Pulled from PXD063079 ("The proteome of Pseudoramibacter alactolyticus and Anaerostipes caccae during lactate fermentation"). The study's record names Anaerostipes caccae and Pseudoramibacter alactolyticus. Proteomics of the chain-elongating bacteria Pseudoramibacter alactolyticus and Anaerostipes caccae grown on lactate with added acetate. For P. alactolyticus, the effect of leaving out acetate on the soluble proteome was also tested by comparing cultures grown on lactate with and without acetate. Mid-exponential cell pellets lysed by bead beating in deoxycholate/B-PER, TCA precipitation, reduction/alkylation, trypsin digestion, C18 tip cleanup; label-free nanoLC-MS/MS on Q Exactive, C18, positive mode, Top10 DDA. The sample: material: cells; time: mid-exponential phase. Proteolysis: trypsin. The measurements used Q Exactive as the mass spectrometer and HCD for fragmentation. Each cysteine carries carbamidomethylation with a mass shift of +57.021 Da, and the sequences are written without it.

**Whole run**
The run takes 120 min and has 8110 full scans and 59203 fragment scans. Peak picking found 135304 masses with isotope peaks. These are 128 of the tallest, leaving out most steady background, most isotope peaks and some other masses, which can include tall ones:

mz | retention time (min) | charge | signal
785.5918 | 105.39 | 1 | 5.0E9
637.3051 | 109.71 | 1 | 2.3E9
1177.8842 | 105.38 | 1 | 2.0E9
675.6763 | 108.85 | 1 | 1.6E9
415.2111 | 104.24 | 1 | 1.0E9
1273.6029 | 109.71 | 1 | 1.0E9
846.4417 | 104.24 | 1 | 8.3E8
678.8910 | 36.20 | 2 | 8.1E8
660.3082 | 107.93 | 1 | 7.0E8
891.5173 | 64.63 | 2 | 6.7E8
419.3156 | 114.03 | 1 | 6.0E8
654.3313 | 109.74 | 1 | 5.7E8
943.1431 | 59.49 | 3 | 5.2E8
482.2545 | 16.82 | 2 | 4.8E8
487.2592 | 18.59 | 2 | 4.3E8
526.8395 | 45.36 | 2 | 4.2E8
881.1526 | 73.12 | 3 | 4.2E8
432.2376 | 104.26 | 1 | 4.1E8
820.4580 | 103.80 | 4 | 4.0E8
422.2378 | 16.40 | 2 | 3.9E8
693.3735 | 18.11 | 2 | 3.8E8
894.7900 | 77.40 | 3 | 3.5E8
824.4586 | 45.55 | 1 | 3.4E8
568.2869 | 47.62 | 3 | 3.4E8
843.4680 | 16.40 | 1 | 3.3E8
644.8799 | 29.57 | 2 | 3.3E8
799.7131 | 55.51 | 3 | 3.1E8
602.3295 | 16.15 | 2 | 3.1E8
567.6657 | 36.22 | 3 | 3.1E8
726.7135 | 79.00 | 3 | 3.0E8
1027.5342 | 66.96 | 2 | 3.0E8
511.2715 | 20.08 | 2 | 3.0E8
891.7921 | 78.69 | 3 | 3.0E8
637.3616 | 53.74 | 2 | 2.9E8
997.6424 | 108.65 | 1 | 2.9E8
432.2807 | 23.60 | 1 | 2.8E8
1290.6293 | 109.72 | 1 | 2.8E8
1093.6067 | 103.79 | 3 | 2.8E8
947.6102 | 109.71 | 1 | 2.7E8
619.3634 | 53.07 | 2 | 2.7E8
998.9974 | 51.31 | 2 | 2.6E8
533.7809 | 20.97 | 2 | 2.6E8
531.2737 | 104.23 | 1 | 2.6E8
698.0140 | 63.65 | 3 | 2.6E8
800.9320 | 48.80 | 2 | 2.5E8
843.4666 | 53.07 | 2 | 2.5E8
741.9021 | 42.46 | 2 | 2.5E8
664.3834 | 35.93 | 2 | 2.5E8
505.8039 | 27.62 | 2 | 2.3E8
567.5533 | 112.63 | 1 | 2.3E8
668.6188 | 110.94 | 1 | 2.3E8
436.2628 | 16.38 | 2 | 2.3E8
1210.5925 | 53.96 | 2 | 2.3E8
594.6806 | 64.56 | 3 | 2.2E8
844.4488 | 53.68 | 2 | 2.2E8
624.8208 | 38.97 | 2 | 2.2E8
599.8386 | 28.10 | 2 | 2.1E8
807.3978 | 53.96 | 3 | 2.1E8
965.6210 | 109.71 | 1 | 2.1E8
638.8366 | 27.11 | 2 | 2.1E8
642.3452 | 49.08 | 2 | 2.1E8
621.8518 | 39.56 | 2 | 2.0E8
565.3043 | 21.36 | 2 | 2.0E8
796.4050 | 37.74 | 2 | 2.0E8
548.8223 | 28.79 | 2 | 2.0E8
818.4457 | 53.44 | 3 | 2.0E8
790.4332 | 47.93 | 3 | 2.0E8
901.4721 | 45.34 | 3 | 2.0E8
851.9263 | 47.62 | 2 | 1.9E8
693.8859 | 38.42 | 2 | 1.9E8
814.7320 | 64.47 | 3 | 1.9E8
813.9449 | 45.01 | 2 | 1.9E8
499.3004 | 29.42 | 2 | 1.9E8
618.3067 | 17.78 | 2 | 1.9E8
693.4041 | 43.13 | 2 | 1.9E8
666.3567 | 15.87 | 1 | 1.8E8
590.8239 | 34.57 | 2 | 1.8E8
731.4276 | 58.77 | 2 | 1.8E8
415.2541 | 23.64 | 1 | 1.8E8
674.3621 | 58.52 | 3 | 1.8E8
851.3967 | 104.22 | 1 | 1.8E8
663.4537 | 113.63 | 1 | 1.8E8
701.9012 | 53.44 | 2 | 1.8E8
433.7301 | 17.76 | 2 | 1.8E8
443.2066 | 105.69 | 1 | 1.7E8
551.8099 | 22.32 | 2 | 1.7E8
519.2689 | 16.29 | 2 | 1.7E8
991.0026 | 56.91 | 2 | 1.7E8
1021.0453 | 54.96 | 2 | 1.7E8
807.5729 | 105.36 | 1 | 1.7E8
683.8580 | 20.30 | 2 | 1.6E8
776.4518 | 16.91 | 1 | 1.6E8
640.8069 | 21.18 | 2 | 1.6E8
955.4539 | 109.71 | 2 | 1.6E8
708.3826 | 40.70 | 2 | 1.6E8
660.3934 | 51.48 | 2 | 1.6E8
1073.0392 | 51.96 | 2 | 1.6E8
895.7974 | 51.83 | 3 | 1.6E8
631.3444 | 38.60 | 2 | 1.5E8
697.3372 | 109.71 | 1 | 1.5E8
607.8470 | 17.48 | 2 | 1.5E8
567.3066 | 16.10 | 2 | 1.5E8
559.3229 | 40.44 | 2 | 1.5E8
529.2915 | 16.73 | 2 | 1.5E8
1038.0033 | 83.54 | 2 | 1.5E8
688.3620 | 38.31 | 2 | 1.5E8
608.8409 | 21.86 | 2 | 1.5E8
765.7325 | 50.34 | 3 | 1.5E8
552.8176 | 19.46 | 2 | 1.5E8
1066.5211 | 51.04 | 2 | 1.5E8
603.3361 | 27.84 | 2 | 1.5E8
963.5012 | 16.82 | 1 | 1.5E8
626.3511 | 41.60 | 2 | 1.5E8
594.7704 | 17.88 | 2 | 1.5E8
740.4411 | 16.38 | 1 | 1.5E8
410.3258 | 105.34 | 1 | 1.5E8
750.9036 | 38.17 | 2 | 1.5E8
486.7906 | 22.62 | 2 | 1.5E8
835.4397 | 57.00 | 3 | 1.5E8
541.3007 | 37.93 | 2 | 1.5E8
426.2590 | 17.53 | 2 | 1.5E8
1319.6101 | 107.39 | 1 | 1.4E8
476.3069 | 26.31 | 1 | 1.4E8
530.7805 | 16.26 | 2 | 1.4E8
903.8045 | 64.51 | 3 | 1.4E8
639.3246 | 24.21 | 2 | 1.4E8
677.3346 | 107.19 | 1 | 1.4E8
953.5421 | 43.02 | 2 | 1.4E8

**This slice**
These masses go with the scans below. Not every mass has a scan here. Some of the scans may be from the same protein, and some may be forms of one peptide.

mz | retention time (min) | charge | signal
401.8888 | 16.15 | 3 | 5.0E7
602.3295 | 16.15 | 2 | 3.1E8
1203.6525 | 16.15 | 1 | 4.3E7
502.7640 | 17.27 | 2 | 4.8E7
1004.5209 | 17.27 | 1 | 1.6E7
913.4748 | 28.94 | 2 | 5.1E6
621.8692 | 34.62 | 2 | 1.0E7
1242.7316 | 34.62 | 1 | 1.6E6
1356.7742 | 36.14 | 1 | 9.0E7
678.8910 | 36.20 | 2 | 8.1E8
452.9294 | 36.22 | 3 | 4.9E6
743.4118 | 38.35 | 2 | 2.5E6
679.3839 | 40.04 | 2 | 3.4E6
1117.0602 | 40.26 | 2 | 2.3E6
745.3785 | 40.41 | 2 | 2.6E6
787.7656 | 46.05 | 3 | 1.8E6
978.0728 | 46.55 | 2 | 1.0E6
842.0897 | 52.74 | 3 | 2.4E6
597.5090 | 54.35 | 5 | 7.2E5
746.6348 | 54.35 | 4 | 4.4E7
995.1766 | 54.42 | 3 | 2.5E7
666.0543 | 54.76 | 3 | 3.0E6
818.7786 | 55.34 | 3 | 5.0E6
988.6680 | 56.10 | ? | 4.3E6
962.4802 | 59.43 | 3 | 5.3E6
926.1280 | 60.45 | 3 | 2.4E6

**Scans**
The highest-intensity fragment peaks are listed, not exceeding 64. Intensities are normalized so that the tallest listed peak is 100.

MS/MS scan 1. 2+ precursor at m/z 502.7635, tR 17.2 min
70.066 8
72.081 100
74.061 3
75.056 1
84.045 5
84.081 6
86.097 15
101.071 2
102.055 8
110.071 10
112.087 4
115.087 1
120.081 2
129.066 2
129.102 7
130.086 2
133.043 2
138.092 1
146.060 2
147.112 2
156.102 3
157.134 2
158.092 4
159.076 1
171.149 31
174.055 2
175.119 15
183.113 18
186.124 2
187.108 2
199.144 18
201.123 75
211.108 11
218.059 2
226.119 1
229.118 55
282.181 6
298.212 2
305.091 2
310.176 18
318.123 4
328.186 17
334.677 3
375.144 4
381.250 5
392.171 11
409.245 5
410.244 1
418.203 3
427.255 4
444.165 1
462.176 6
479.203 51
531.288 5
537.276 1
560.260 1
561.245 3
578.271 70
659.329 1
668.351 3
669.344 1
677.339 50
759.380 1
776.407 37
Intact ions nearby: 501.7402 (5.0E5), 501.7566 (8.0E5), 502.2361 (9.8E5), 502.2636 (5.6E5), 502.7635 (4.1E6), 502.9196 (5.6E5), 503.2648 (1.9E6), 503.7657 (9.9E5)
Best candidate: EVVVVSGCR
Match confidence: 0.99
Source protein: Acetyl-CoA acetyltransferase (HMP0721_1667, E6MHW2)
Ion assignments:
y1 +R: 175.12
y3 +GC: 392.17
y4 +S: 479.20
y5 +V: 578.27
y6 +V: 677.34
y7 +V: 776.41
b2 +EV: 229.12
b3 +V: 328.19
b4 +V: 427.26
y1-NH3: 158.09
y2-NH3: 318.12
y3-NH3: 375.14
y4-NH3: 462.18
y5-H2O: 560.26
y5-NH3: 561.25
y6-H2O: 659.33
y7-NH3: 759.38
b2-H2O: 211.11
b3-H2O: 310.18
b4-H2O: 409.25
a1: 102.06
a2: 201.12
int. VV-CO: 171.15
int. VS: 187.11
int. VV: 199.14
int. GC: 218.06
int. VVV: 298.21
int. SGC: 305.09
V immonium: 72.08
E-H2O immonium: 84.05
R-NH3 immonium: 112.09
C(cam) immonium: 133.04

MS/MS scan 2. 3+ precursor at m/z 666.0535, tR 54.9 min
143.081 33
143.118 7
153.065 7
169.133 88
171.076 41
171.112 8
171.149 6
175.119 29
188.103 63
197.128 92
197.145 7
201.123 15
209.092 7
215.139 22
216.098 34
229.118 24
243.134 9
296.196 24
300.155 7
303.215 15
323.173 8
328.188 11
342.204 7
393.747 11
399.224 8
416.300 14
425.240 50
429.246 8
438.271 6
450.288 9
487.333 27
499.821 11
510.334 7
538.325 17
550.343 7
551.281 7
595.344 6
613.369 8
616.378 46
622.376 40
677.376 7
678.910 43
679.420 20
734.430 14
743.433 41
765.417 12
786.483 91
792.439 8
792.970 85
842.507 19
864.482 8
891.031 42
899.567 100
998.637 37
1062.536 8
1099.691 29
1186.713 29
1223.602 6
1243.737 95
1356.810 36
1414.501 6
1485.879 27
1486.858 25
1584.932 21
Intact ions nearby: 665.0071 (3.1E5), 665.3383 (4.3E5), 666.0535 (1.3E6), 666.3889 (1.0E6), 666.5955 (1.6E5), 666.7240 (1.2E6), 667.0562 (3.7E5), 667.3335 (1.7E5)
Best candidate: NTPVVELGSTVIK[+42.0106]EAIKR
Match confidence: 0.99
Source protein: Acetyl-CoA acetyltransferase (HMP0721_1667, E6MHW2)
Ion assignments:
y1 +R: 175.12
y2 +K: 303.22
y3 +I: 416.30
y4 +A: 487.33
y5 +E: 616.38
y6 +K[+42.0106]: 786.48
y6(2+): 393.75
y7 +I: 899.57
y7(2+): 450.29
y8 +V: 998.64
y8(2+): 499.82
y9 +T: 1099.69
y9(2+): 550.34
y10 +S: 1186.71
y11 +G: 1243.74
y11(2+): 622.38
y12 +L: 1356.81
y12(2+): 678.91
y13 +E: 1485.88
y13(2+): 743.43
y14 +V: 1584.93
y14(2+): 792.97
y15(2+) +V: 842.51
y16(2+) +P: 891.03
b2 +NT: 216.10
y11-H2O(2+): 613.37
y13-H2O(2+): 734.43
a2: 188.10
int. PV-CO: 169.13
int. LG: 171.11
int. PV: 197.13
int. TV: 201.12
int. EL-CO: 215.14
int. VE: 229.12
int. EL: 243.13
int. PVV: 296.20
int. K[+42.0106]E: 300.16
int. VVE: 328.19
int. VEL: 342.20
int. VELG: 399.22
int. PVVE: 425.24
int. PVVEL: 538.33
int. PVVELG: 595.34
K(ac) immonium: 143.12

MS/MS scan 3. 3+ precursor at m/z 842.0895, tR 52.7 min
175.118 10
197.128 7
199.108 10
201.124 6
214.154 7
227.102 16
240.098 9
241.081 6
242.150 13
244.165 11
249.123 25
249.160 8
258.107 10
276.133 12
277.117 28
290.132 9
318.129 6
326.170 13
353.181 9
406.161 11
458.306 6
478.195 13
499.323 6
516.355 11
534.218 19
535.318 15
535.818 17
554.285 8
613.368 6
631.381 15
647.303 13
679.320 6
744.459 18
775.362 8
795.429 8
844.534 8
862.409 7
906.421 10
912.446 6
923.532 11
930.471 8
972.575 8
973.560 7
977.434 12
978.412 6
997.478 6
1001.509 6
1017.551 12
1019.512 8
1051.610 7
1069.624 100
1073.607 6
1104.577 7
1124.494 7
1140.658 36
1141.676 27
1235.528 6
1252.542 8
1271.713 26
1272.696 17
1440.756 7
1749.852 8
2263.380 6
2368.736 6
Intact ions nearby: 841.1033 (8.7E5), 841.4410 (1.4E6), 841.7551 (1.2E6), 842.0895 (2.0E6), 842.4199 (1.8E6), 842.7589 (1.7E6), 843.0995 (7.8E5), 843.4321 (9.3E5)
Best candidate: FEEQLQSDFQMAPEVIDQLKK at M+1
Match confidence: 0.99
Source protein: Dehydrogenase E1 component (HMP0721_0060, E6MDH8)
Ion assignments:
y4: 516.36
y5 +D: 631.38
y6 +I: 744.46
y8 +EV: 972.58
y9 +P: 1069.62
y9(2+): 535.32
y10 +A: 1140.66
y11 +M: 1271.71
b2 +FE: 277.12
b3 +E: 406.16
b4 +Q: 534.22
b5 +L: 647.30
b6 +Q: 775.36
b7 +S: 862.41
b8 +D: 977.43
b9 +F: 1124.49
b10 +Q: 1252.54
y4-NH3: 499.32
y5-H2O: 613.37
y9-H2O: 1051.61
y16-NH3(2+): 930.47
b10-NH3: 1235.53
a2: 249.12
int. PE-CO: 199.11
int. QL-CO: 214.15
int. PE: 227.10
int. EQ-H2O: 240.10
int. QL: 242.15
int. EQ: 258.11
int. FQ: 276.13
int. PEV: 326.17
int. QSDF: 478.20
int. PEVID: 554.29
y9(2+) M+1: 535.82

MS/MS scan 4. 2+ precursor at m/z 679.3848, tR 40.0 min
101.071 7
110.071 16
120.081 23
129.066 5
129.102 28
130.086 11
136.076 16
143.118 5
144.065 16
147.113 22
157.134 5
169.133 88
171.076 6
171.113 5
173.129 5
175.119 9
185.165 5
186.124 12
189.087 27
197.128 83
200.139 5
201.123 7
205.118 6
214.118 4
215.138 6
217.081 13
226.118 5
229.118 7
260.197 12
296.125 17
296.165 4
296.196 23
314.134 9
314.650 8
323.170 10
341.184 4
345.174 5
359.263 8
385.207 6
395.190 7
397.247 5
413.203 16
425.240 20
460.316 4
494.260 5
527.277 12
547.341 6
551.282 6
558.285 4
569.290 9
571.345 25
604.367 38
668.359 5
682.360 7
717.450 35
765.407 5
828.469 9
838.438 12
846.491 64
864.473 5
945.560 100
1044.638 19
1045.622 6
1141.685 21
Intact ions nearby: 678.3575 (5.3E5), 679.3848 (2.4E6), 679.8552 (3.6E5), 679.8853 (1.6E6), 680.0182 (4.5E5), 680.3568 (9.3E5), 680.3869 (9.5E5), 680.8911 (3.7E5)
Best candidate: N[+0.9840]TPVVELGSTVIK
Match confidence: 0.98
Source protein: Acetyl-CoA acetyltransferase (HMP0721_1667, E6MHW2)
Ion assignments:
y1 +K: 147.11
y2 +I: 260.20
y3 +V: 359.26
y4 +T: 460.32
y5 +S: 547.34
y6 +G: 604.37
y7 +L: 717.45
y8 +E: 846.49
y9 +V: 945.56
y10 +V: 1044.64
y11 +P: 1141.69
y11(2+): 571.35
b2 +N[+0.9840]T: 217.08
b3 +P: 314.13
b4 +V: 413.20
y1-H2O: 129.10
y1-NH3: 130.09
b3-H2O: 296.13
b4-H2O: 395.19
b5-H2O: 494.26
a2: 189.09
a4: 385.21
int. LG-CO: 143.12
int. PV-CO: 169.13
int. LG: 171.11
int. TV-CO: 173.13
int. PV: 197.13
int. TV: 201.12
int. VE: 229.12
int. PVV: 296.20
int. GSTV: 345.17
int. TPVV: 397.25
int. PVVE: 425.24

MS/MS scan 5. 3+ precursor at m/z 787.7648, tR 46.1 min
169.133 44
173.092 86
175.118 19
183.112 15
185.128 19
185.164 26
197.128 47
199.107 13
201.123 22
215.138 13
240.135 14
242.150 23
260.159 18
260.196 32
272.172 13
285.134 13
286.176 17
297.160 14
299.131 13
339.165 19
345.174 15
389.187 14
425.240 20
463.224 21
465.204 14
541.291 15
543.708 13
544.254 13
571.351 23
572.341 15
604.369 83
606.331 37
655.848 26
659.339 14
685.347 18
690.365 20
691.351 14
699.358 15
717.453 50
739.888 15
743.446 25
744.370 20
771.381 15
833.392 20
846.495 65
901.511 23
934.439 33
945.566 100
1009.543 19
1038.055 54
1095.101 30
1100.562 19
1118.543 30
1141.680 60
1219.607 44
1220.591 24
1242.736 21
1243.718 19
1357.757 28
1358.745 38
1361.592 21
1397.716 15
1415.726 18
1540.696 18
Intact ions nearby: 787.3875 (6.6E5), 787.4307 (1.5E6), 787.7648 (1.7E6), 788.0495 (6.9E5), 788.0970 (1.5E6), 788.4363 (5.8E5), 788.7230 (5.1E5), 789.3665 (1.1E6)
Best candidate: TAIGSMGGSLKN[+0.9840]TPVVELGSTVIK at M+1
Match confidence: 0.90
Source protein: Acetyl-CoA acetyltransferase (HMP0721_1667, E6MHW2)
Ion assignments:
y2 +IK: 260.20
y6: 604.37
y7 +L: 717.45
y8 +E: 846.50
y9 +V: 945.57
y11 +PV: 1141.68
y11(2+): 571.35
y12 +T: 1242.74
y13 +N[+0.9840]: 1357.76
y20(2+): 1009.54
y21(2+) +G: 1038.06
b2 +TA: 173.09
b3 +I: 286.18
b12: 1118.54
b13 +T: 1219.61
b15 +PV: 1415.73
b15-H2O: 1397.72
b15-H2O(2+): 699.36
int. PV-CO: 169.13
int. SL-H2O: 183.11
int. AI: 185.13
int. PV: 197.13
int. TP: 199.11
int. SL: 201.12
int. AIG: 242.15
int. IGSM: 389.19
int. PVVE: 425.24

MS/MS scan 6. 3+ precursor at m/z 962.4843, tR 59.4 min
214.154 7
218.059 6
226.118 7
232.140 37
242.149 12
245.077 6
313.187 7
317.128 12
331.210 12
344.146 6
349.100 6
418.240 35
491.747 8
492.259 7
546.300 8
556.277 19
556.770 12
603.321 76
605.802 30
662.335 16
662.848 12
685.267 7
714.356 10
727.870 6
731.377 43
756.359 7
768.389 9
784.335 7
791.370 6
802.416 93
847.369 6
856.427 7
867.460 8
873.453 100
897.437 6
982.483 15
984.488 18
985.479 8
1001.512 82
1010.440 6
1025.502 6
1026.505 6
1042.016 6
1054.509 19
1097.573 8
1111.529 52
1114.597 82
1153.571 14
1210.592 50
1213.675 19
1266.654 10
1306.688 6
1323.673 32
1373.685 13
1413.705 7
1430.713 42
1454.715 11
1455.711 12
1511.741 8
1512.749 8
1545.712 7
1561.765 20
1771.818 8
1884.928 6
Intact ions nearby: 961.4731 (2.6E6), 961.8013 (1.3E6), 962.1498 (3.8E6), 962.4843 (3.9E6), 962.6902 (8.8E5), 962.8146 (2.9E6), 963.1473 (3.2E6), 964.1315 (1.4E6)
Best candidate: AGIK[+42.0106]PEDVDEVLM[+15.9949]GCVLQAAQGQSVGR
Match confidence: 0.90
Source protein: Acetyl-CoA acetyltransferase (HMP0721_1667, E6MHW2)
Ion assignments:
y2 +GR: 232.14
y3 +V: 331.21
y4 +S: 418.24
y5 +Q: 546.30
y6 +G: 603.32
y7 +Q: 731.38
y8 +A: 802.42
y9 +A: 873.45
y10 +Q: 1001.51
y11 +L: 1114.60
y12 +V: 1213.68
y13 +C: 1373.69
y14 +G: 1430.71
b3 +AGI: 242.15
b13: 1455.71
b16 +GCV: 1771.82
b17 +L: 1884.93
y7-NH3: 714.36
y9-NH3: 856.43
y10-NH3: 984.49
y10-H2O(2+): 492.26
y11-NH3: 1097.57
y14-NH3: 1413.71
a3: 214.15
int. GC: 218.06
int. ED: 245.08
int. LQA: 313.19
int. GCV: 317.13
int. EDV: 344.15
int. PEDVDE: 685.27

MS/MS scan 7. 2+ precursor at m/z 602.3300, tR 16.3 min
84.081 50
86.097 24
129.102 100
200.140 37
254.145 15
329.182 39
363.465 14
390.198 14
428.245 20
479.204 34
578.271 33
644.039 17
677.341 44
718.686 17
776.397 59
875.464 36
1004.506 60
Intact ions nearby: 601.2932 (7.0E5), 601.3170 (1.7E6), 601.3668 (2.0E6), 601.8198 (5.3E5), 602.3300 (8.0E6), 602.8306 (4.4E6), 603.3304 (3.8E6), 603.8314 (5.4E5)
Compared with scan 1, this peptide measures about 199.13 Da heavier. Recurring here: that scan's y4, y5, y6 and y7. Shifted by that mass: that scan's b2 to 428.25 (b4 here).
Best candidate: AKEVVVVSGCR
Match confidence: 0.99
Source protein: Acetyl-CoA acetyltransferase (HMP0721_1667, E6MHW2)
Ion assignments:
y4: 479.20
y5 +V: 578.27
y6 +V: 677.34
y7 +V: 776.40
y8 +V: 875.46
y9 +E: 1004.51
b2 +AK: 200.14
b3 +E: 329.18
b4 +V: 428.25
K-NH3 immonium: 84.08

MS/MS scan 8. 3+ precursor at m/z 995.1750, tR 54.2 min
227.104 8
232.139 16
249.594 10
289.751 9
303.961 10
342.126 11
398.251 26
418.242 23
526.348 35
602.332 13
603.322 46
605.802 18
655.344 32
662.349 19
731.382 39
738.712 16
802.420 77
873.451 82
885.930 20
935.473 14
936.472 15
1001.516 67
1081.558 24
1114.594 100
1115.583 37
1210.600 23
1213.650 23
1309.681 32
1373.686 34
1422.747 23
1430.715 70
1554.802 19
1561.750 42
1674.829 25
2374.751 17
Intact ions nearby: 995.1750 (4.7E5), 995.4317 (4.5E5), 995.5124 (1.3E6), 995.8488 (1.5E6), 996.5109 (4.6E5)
Compared with scan 6, this peptide measures about 98.07 Da heavier. Shared peaks include that scan's y7, y8, y9, y10, y11, y12, y13 and y14.
Best candidate: RAGIKPEDVDEVLMGCVLQAAQGQSVGR
Match confidence: 0.99
Source protein: Acetyl-CoA acetyltransferase (HMP0721_1667, E6MHW2)
Ion assignments:
y2 +GR: 232.14
y4 +SV: 418.24
y6 +GQ: 603.32
y7 +Q: 731.38
y8 +A: 802.42
y9 +A: 873.45
y10 +Q: 1001.52
y11 +L: 1114.59
y12 +V: 1213.65
y13 +C: 1373.69
y14 +G: 1430.72
y15 +M: 1561.75
y16 +L: 1674.83
b4: 398.25
b5 +K: 526.35
b10: 1081.56
b11 +E: 1210.60
b11(2+): 605.80
b12 +V: 1309.68
b12(2+): 655.34
b13 +L: 1422.75
b16(2+) +MGC: 885.93
b17(2+) +V: 935.47
int. PE: 227.10

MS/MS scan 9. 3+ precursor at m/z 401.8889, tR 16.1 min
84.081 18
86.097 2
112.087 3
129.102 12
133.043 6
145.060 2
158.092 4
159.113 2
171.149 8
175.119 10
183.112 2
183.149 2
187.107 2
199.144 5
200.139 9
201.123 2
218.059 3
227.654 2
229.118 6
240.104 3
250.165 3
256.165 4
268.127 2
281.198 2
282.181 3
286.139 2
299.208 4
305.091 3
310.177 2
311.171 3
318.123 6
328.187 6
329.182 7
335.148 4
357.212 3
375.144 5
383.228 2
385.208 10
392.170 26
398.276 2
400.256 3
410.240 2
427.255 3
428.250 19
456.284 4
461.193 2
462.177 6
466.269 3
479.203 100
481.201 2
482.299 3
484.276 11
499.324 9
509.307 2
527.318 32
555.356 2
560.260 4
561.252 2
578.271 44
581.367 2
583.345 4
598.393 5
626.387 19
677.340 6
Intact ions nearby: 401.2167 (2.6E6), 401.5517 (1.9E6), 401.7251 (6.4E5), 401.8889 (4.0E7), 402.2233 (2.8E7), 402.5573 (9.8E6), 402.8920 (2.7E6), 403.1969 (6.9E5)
The same neutral mass as scan 7, at another charge and at about the same time. Recurring here: that scan's b2, b3, b4, y4, y5 and y6.
Best candidate: AKEVVVVSGCR
Match confidence: 0.98
Source protein: Acetyl-CoA acetyltransferase (HMP0721_1667, E6MHW2)
Ion assignments:
y1 +R: 175.12
y2 +C: 335.15
y3 +G: 392.17
y4 +S: 479.20
y4(2+): 240.10
y5 +V: 578.27
y6 +V: 677.34
b2 +AK: 200.14
b3 +E: 329.18
b4 +V: 428.25
b5 +V: 527.32
b6 +V: 626.39
y1-NH3: 158.09
y2-NH3: 318.12
y3-NH3: 375.14
y4-H2O: 461.19
y4-NH3: 462.18
y5-H2O: 560.26
b2-NH3: 183.11
b3-H2O: 311.17
b4-H2O: 410.24
b5-H2O: 509.31
a4: 400.26
a5: 499.32
a6: 598.39
int. SG: 145.06
int. VS-CO: 159.11
int. VV-CO: 171.15
int. VS: 187.11
int. VV: 199.14
int. EV-CO: 201.12
int. GC: 218.06
int. EV: 229.12
int. SGC: 305.09
int. EVV-H2O: 310.18
int. EVV: 328.19
int. KEV: 357.21
int. EVVV: 427.26
int. KEVV: 456.28
K-NH3 immonium: 84.08
R-NH3 immonium: 112.09
C(cam) immonium: 133.04

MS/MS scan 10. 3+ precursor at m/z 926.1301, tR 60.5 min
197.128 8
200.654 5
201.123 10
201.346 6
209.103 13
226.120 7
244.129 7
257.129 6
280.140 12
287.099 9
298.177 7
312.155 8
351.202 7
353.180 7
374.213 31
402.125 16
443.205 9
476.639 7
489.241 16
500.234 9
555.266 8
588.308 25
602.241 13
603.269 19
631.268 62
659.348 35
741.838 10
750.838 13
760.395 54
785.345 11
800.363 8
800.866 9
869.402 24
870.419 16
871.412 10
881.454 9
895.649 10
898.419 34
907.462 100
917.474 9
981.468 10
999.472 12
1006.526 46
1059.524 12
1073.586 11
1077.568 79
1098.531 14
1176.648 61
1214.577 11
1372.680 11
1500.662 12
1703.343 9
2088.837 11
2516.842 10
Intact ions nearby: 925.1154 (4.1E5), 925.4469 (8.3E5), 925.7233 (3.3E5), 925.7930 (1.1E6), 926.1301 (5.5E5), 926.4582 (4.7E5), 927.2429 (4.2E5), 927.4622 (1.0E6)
Best candidate: AHAYGMPGITVDGNDVVAVFTAVDQAR at M+2
Match confidence: 0.55
Lower-ranked matches: AHAYGMPGITVDGN[+0.9840]DVVAVFTAVDQAR at M+1, 0.45
A deamidated peptide is hard to tell from a heavier isotope of the unmodified one.
Source protein: Dehydrogenase E1 component (HMP0721_0060, E6MDH8)
Ion assignments for the first candidate:
y3 +QAR: 374.21
y4 +D: 489.24
y5 +V: 588.31
y6 +A: 659.35
y7 +T: 760.40
y8 +F: 907.46
y9 +V: 1006.53
y10 +A: 1077.57
y11 +V: 1176.65
b2 +AH: 209.10
b3 +A: 280.14
b4 +Y: 443.21
b5 +G: 500.23
b6 +M: 631.27
b8 +PG: 785.35
b9 +I: 898.42
b10 +T: 999.47
b11 +V: 1098.53
b10-H2O: 981.47
a6: 603.27
int. TV: 201.12
int. DGN: 287.10
int. DGND: 402.13

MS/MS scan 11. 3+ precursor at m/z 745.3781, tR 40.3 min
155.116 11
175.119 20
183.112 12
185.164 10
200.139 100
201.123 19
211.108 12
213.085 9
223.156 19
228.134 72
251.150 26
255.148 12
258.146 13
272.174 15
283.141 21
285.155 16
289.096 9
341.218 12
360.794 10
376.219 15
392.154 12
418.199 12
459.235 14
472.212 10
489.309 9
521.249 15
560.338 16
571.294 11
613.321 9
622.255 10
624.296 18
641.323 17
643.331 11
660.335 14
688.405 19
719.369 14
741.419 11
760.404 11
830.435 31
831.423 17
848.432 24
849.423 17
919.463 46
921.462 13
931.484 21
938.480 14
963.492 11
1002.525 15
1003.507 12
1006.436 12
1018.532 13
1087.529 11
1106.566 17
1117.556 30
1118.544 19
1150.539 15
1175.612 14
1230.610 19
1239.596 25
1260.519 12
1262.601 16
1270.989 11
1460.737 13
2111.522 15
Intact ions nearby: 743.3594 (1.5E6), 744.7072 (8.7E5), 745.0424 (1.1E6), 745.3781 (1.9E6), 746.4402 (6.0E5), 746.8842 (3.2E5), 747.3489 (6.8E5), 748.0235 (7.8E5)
Best candidate: NLGAADVPGQGFSVACGAALTQK at M+2
Match confidence: 0.99
Source protein: Dehydrogenase E1 component (HMP0721_0060, E6MDH8)
Ion assignments:
y3 +TQK: 376.22
y5 +AL: 560.34
y8 +CGA: 848.43
y9 +A: 919.46
y10 +V: 1018.53
b2 +NL: 228.13
b3 +G: 285.16
b7: 641.32
y2-NH3: 258.15
b2-NH3: 211.11
b7-NH3: 624.30
a2: 200.14
int. PGQ: 283.14
int. ACG: 289.10

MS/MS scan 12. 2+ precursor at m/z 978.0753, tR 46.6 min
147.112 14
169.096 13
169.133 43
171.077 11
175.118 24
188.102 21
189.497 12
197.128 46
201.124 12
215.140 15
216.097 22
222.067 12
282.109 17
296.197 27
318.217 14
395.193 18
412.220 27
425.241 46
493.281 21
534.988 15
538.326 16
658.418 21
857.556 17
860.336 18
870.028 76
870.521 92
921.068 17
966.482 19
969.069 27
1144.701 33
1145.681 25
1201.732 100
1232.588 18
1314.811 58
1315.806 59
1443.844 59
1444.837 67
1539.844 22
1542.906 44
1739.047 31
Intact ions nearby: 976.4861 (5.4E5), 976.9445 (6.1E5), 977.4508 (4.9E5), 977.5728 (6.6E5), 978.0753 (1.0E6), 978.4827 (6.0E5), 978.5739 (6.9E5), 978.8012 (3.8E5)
Best candidate: NTPVVELGSTVIKEAIKR at M+1
Match confidence: 0.90
Source protein: Acetyl-CoA acetyltransferase (HMP0721_1667, E6MHW2)
Ion assignments:
y1 +R: 175.12
y7: 857.56
y10 +STV: 1144.70
y11 +G: 1201.73
y12 +L: 1314.81
y13 +E: 1443.84
y14 +V: 1542.91
y16 +PV: 1739.05
y16(2+): 870.03
b2 +NT: 216.10
b4 +PV: 412.22
b4-NH3: 395.19
b5-H2O: 493.28
a2: 188.10
parent-NH3(2+): 969.07
int. PV-CO: 169.13
int. PV: 197.13
int. TV: 201.12
int. PVV: 296.20
int. PVVE: 425.24
int. PVVEL: 538.33
y12 M+1: 1315.81
y13 M+1: 1444.84

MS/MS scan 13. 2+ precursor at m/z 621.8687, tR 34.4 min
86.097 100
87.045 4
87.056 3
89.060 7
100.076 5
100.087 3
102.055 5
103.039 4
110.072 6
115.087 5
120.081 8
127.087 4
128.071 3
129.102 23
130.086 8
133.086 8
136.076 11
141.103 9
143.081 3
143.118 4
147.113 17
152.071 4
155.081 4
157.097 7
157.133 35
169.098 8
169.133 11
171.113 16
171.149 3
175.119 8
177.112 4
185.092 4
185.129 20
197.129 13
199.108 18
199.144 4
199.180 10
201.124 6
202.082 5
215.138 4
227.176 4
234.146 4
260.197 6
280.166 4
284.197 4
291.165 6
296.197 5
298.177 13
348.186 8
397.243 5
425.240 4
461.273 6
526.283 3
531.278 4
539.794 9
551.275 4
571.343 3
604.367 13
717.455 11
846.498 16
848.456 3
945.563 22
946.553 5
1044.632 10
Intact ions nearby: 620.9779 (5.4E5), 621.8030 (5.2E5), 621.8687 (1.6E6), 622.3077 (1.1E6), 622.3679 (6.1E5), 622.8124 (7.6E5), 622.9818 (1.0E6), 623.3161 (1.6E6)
Compared with scan 4, this peptide measures about 115.03 Da lighter. Recurring here: scan 4's y1, y2, y6, y7, y8, y9, y10 and y11(2+). Moved by the same mass: scan 4's b3 to 199.11 (b2 here), b4 to 298.18 (b3 here).
Best candidate: TPVVELGSTVIK
Match confidence: 0.99
Source protein: Acetyl-CoA acetyltransferase (HMP0721_1667, E6MHW2)
Ion assignments:
y1 +K: 147.11
y2 +I: 260.20
y6: 604.37
y7 +L: 717.46
y8 +E: 846.50
y9 +V: 945.56
y10 +V: 1044.63
y11(2+) +P: 571.34
b2 +TP: 199.11
b3 +V: 298.18
b4 +V: 397.24
b5 +E: 526.28
y1-H2O: 129.10
y1-NH3: 130.09
b3-H2O: 280.17
a2: 171.11
int. PV-CO: 169.13
int. VV-CO: 171.15
int. PV: 197.13
int. VV: 199.14
int. TV: 201.12
int. PVV: 296.20
int. PVVE: 425.24
L/I immonium: 86.10
E immonium: 102.06

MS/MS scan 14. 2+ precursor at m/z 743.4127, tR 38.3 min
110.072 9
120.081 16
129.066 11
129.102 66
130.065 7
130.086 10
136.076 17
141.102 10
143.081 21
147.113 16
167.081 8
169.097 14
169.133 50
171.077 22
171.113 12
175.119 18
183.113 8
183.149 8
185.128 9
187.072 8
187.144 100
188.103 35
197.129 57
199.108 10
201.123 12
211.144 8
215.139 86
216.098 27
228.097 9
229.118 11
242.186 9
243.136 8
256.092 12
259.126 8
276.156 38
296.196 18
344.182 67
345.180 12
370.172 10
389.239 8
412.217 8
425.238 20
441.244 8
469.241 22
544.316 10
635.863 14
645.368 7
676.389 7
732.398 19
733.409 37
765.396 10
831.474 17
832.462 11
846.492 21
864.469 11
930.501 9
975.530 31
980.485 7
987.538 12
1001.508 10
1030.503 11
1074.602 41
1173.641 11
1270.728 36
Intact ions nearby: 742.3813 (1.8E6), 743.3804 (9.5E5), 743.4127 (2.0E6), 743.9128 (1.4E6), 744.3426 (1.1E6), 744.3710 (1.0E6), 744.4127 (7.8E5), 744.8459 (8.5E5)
Compared with scan 2, the neutral mass is about 510.33 Da lighter. The peaks in common include that scan's b2. Shifted by that mass: scan 2's y6 to 276.16 (y2 here), y7 to 389.24 (y3 here), y10 to 676.39 (y6 here), y11 to 733.41 (y7 here), y12 to 846.49 (y8 here).
Best candidate: NTPVVELGSTVIKE
Match confidence: 0.99
Source protein: Acetyl-CoA acetyltransferase (HMP0721_1667, E6MHW2)
Ion assignments:
y2 +KE: 276.16
y3 +I: 389.24
y6 +STV: 676.39
y7 +G: 733.41
y8 +L: 846.49
y9 +E: 975.53
y10 +V: 1074.60
y12 +PV: 1270.73
y12(2+): 635.86
b2 +NT: 216.10
b4 +PV: 412.22
y2-NH3: 259.13
a2: 188.10
int. PVV: 296.20
int. PVVE: 425.24

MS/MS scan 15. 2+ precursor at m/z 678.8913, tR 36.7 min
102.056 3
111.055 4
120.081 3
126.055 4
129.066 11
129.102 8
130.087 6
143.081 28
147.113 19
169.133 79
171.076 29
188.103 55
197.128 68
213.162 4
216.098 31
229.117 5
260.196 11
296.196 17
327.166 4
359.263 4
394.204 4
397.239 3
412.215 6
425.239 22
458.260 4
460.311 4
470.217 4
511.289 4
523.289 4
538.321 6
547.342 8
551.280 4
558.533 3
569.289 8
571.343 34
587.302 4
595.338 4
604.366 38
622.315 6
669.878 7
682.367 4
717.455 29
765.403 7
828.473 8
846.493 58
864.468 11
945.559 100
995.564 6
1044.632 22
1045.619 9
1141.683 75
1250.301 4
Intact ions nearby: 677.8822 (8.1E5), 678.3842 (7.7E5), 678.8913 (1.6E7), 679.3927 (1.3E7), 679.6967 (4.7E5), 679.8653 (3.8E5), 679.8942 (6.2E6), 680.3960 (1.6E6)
Compared with scan 4, the neutral mass is about 0.99 Da lighter. Shared peaks include scan 4's y5, y6, y7, y8, y9, y10, y11 and y11(2+). Shifted by that mass: that scan's b2 to 216.10, b4 to 412.22.
Best candidate: NTPVVELGSTVIK
Match confidence: 0.99
Source protein: Acetyl-CoA acetyltransferase (HMP0721_1667, E6MHW2)
Ion assignments:
y1 +K: 147.11
y2 +I: 260.20
y3 +V: 359.26
y4 +T: 460.31
y5 +S: 547.34
y6 +G: 604.37
y7 +L: 717.46
y8 +E: 846.49
y9 +V: 945.56
y10 +V: 1044.63
y11 +P: 1141.68
y11(2+): 571.34
b2 +NT: 216.10
b4 +PV: 412.22
b5 +V: 511.29
y1-H2O: 129.10
y1-NH3: 130.09
y8-H2O: 828.47
b4-H2O: 394.20
b6-H2O: 622.32
a2: 188.10
parent-H2O(2+): 669.88
int. PV-CO: 169.13
int. PV: 197.13
int. VI: 213.16
int. VE: 229.12
int. PVV: 296.20
int. PVVE: 425.24
int. PVVEL: 538.32
E immonium: 102.06

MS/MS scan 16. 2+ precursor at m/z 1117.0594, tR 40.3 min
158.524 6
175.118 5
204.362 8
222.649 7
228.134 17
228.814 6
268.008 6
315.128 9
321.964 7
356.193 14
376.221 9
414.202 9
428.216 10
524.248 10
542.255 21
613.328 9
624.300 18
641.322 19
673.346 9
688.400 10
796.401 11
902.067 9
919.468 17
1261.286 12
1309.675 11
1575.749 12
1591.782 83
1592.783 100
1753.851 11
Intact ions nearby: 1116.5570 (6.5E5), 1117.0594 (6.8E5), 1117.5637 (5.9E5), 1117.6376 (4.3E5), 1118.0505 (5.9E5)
Best candidate: NLGAADVPGQGFSVACGAALTQK at M+1
Match confidence: 0.90
Source protein: Dehydrogenase E1 component (HMP0721_0060, E6MDH8)
Ion assignments:
y3 +TQK: 376.22
y7: 688.40
y9 +AC: 919.47
y13: 1309.68
y16 +PGQ: 1591.78
y16(2+): 796.40
b2 +NL: 228.13
b4 +GA: 356.19
b6 +AD: 542.26
b7 +V: 641.32
b6-H2O: 524.25
b7-NH3: 624.30
a7: 613.33
int. GAAD: 315.13
y16 M+1: 1592.78

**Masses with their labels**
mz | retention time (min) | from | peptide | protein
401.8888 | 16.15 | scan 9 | AKEVVVVSGCR | Acetyl-CoA acetyltransferase (E6MHW2)
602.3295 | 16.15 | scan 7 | AKEVVVVSGCR | Acetyl-CoA acetyltransferase (E6MHW2)
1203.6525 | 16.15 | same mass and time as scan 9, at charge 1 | AKEVVVVSGCR | Acetyl-CoA acetyltransferase (E6MHW2)
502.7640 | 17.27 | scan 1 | EVVVVSGCR | Acetyl-CoA acetyltransferase (E6MHW2)
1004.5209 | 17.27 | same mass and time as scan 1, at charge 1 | EVVVVSGCR | Acetyl-CoA acetyltransferase (E6MHW2)
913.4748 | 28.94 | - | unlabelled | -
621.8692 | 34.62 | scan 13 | TPVVELGSTVIK | Acetyl-CoA acetyltransferase (E6MHW2)
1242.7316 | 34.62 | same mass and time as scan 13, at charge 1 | TPVVELGSTVIK | Acetyl-CoA acetyltransferase (E6MHW2)
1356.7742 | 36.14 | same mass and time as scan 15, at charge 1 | NTPVVELGSTVIK | Acetyl-CoA acetyltransferase (E6MHW2)
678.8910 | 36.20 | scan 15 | NTPVVELGSTVIK | Acetyl-CoA acetyltransferase (E6MHW2)
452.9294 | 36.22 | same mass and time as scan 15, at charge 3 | NTPVVELGSTVIK | Acetyl-CoA acetyltransferase (E6MHW2)
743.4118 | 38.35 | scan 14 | NTPVVELGSTVIKE | Acetyl-CoA acetyltransferase (E6MHW2)
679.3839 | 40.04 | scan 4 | N[+0.9840]TPVVELGSTVIK | Acetyl-CoA acetyltransferase (E6MHW2)
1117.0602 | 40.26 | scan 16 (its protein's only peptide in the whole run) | NLGAADVPGQGFSVACGAALTQK at M+1 | Dehydrogenase E1 component (E6MDH8) (rests on one peptide)
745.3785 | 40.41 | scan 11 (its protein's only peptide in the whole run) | NLGAADVPGQGFSVACGAALTQK at M+2 | Dehydrogenase E1 component (E6MDH8) (rests on one peptide)
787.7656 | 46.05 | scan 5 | TAIGSMGGSLKN[+0.9840]TPVVELGSTVIK at M+1 | Acetyl-CoA acetyltransferase (E6MHW2)
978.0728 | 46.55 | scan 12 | NTPVVELGSTVIKEAIKR at M+1 | Acetyl-CoA acetyltransferase (E6MHW2)
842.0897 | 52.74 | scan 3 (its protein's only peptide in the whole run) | FEEQLQSDFQMAPEVIDQLKK at M+1 | Dehydrogenase E1 component (E6MDH8) (rests on one peptide)
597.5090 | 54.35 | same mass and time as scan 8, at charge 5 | RAGIKPEDVDEVLMGCVLQAAQGQSVGR | Acetyl-CoA acetyltransferase (E6MHW2)
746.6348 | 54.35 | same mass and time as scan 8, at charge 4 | RAGIKPEDVDEVLMGCVLQAAQGQSVGR | Acetyl-CoA acetyltransferase (E6MHW2)
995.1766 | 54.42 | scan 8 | RAGIKPEDVDEVLMGCVLQAAQGQSVGR | Acetyl-CoA acetyltransferase (E6MHW2)
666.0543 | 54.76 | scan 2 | NTPVVELGSTVIK[+42.0106]EAIKR | Acetyl-CoA acetyltransferase (E6MHW2)
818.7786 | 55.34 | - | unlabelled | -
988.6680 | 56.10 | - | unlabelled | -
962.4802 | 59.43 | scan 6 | AGIK[+42.0106]PEDVDEVLM[+15.9949]GCVLQAAQGQSVGR | Acetyl-CoA acetyltransferase (E6MHW2)
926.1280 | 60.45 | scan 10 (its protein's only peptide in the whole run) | AHAYGMPGITVDGNDVVAVFTAVDQAR at M+2 (uncertain) | Dehydrogenase E1 component (E6MDH8) (rests on one peptide)

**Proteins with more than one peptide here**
- Scans 1, 2, 4, 5, 6, 7, 8, 9, 12, 13, 14 and 15: 9 peptides of Acetyl-CoA acetyltransferase (HMP0721_1667, E6MHW2). These scans cover residues 7-73 of its 399 residues.
- Scans 3, 10, 11 and 16: 3 peptides of Dehydrogenase E1 component (HMP0721_0060, E6MDH8). These scans cover residues 114-136, 200-226 and 274-294 of its 324 residues.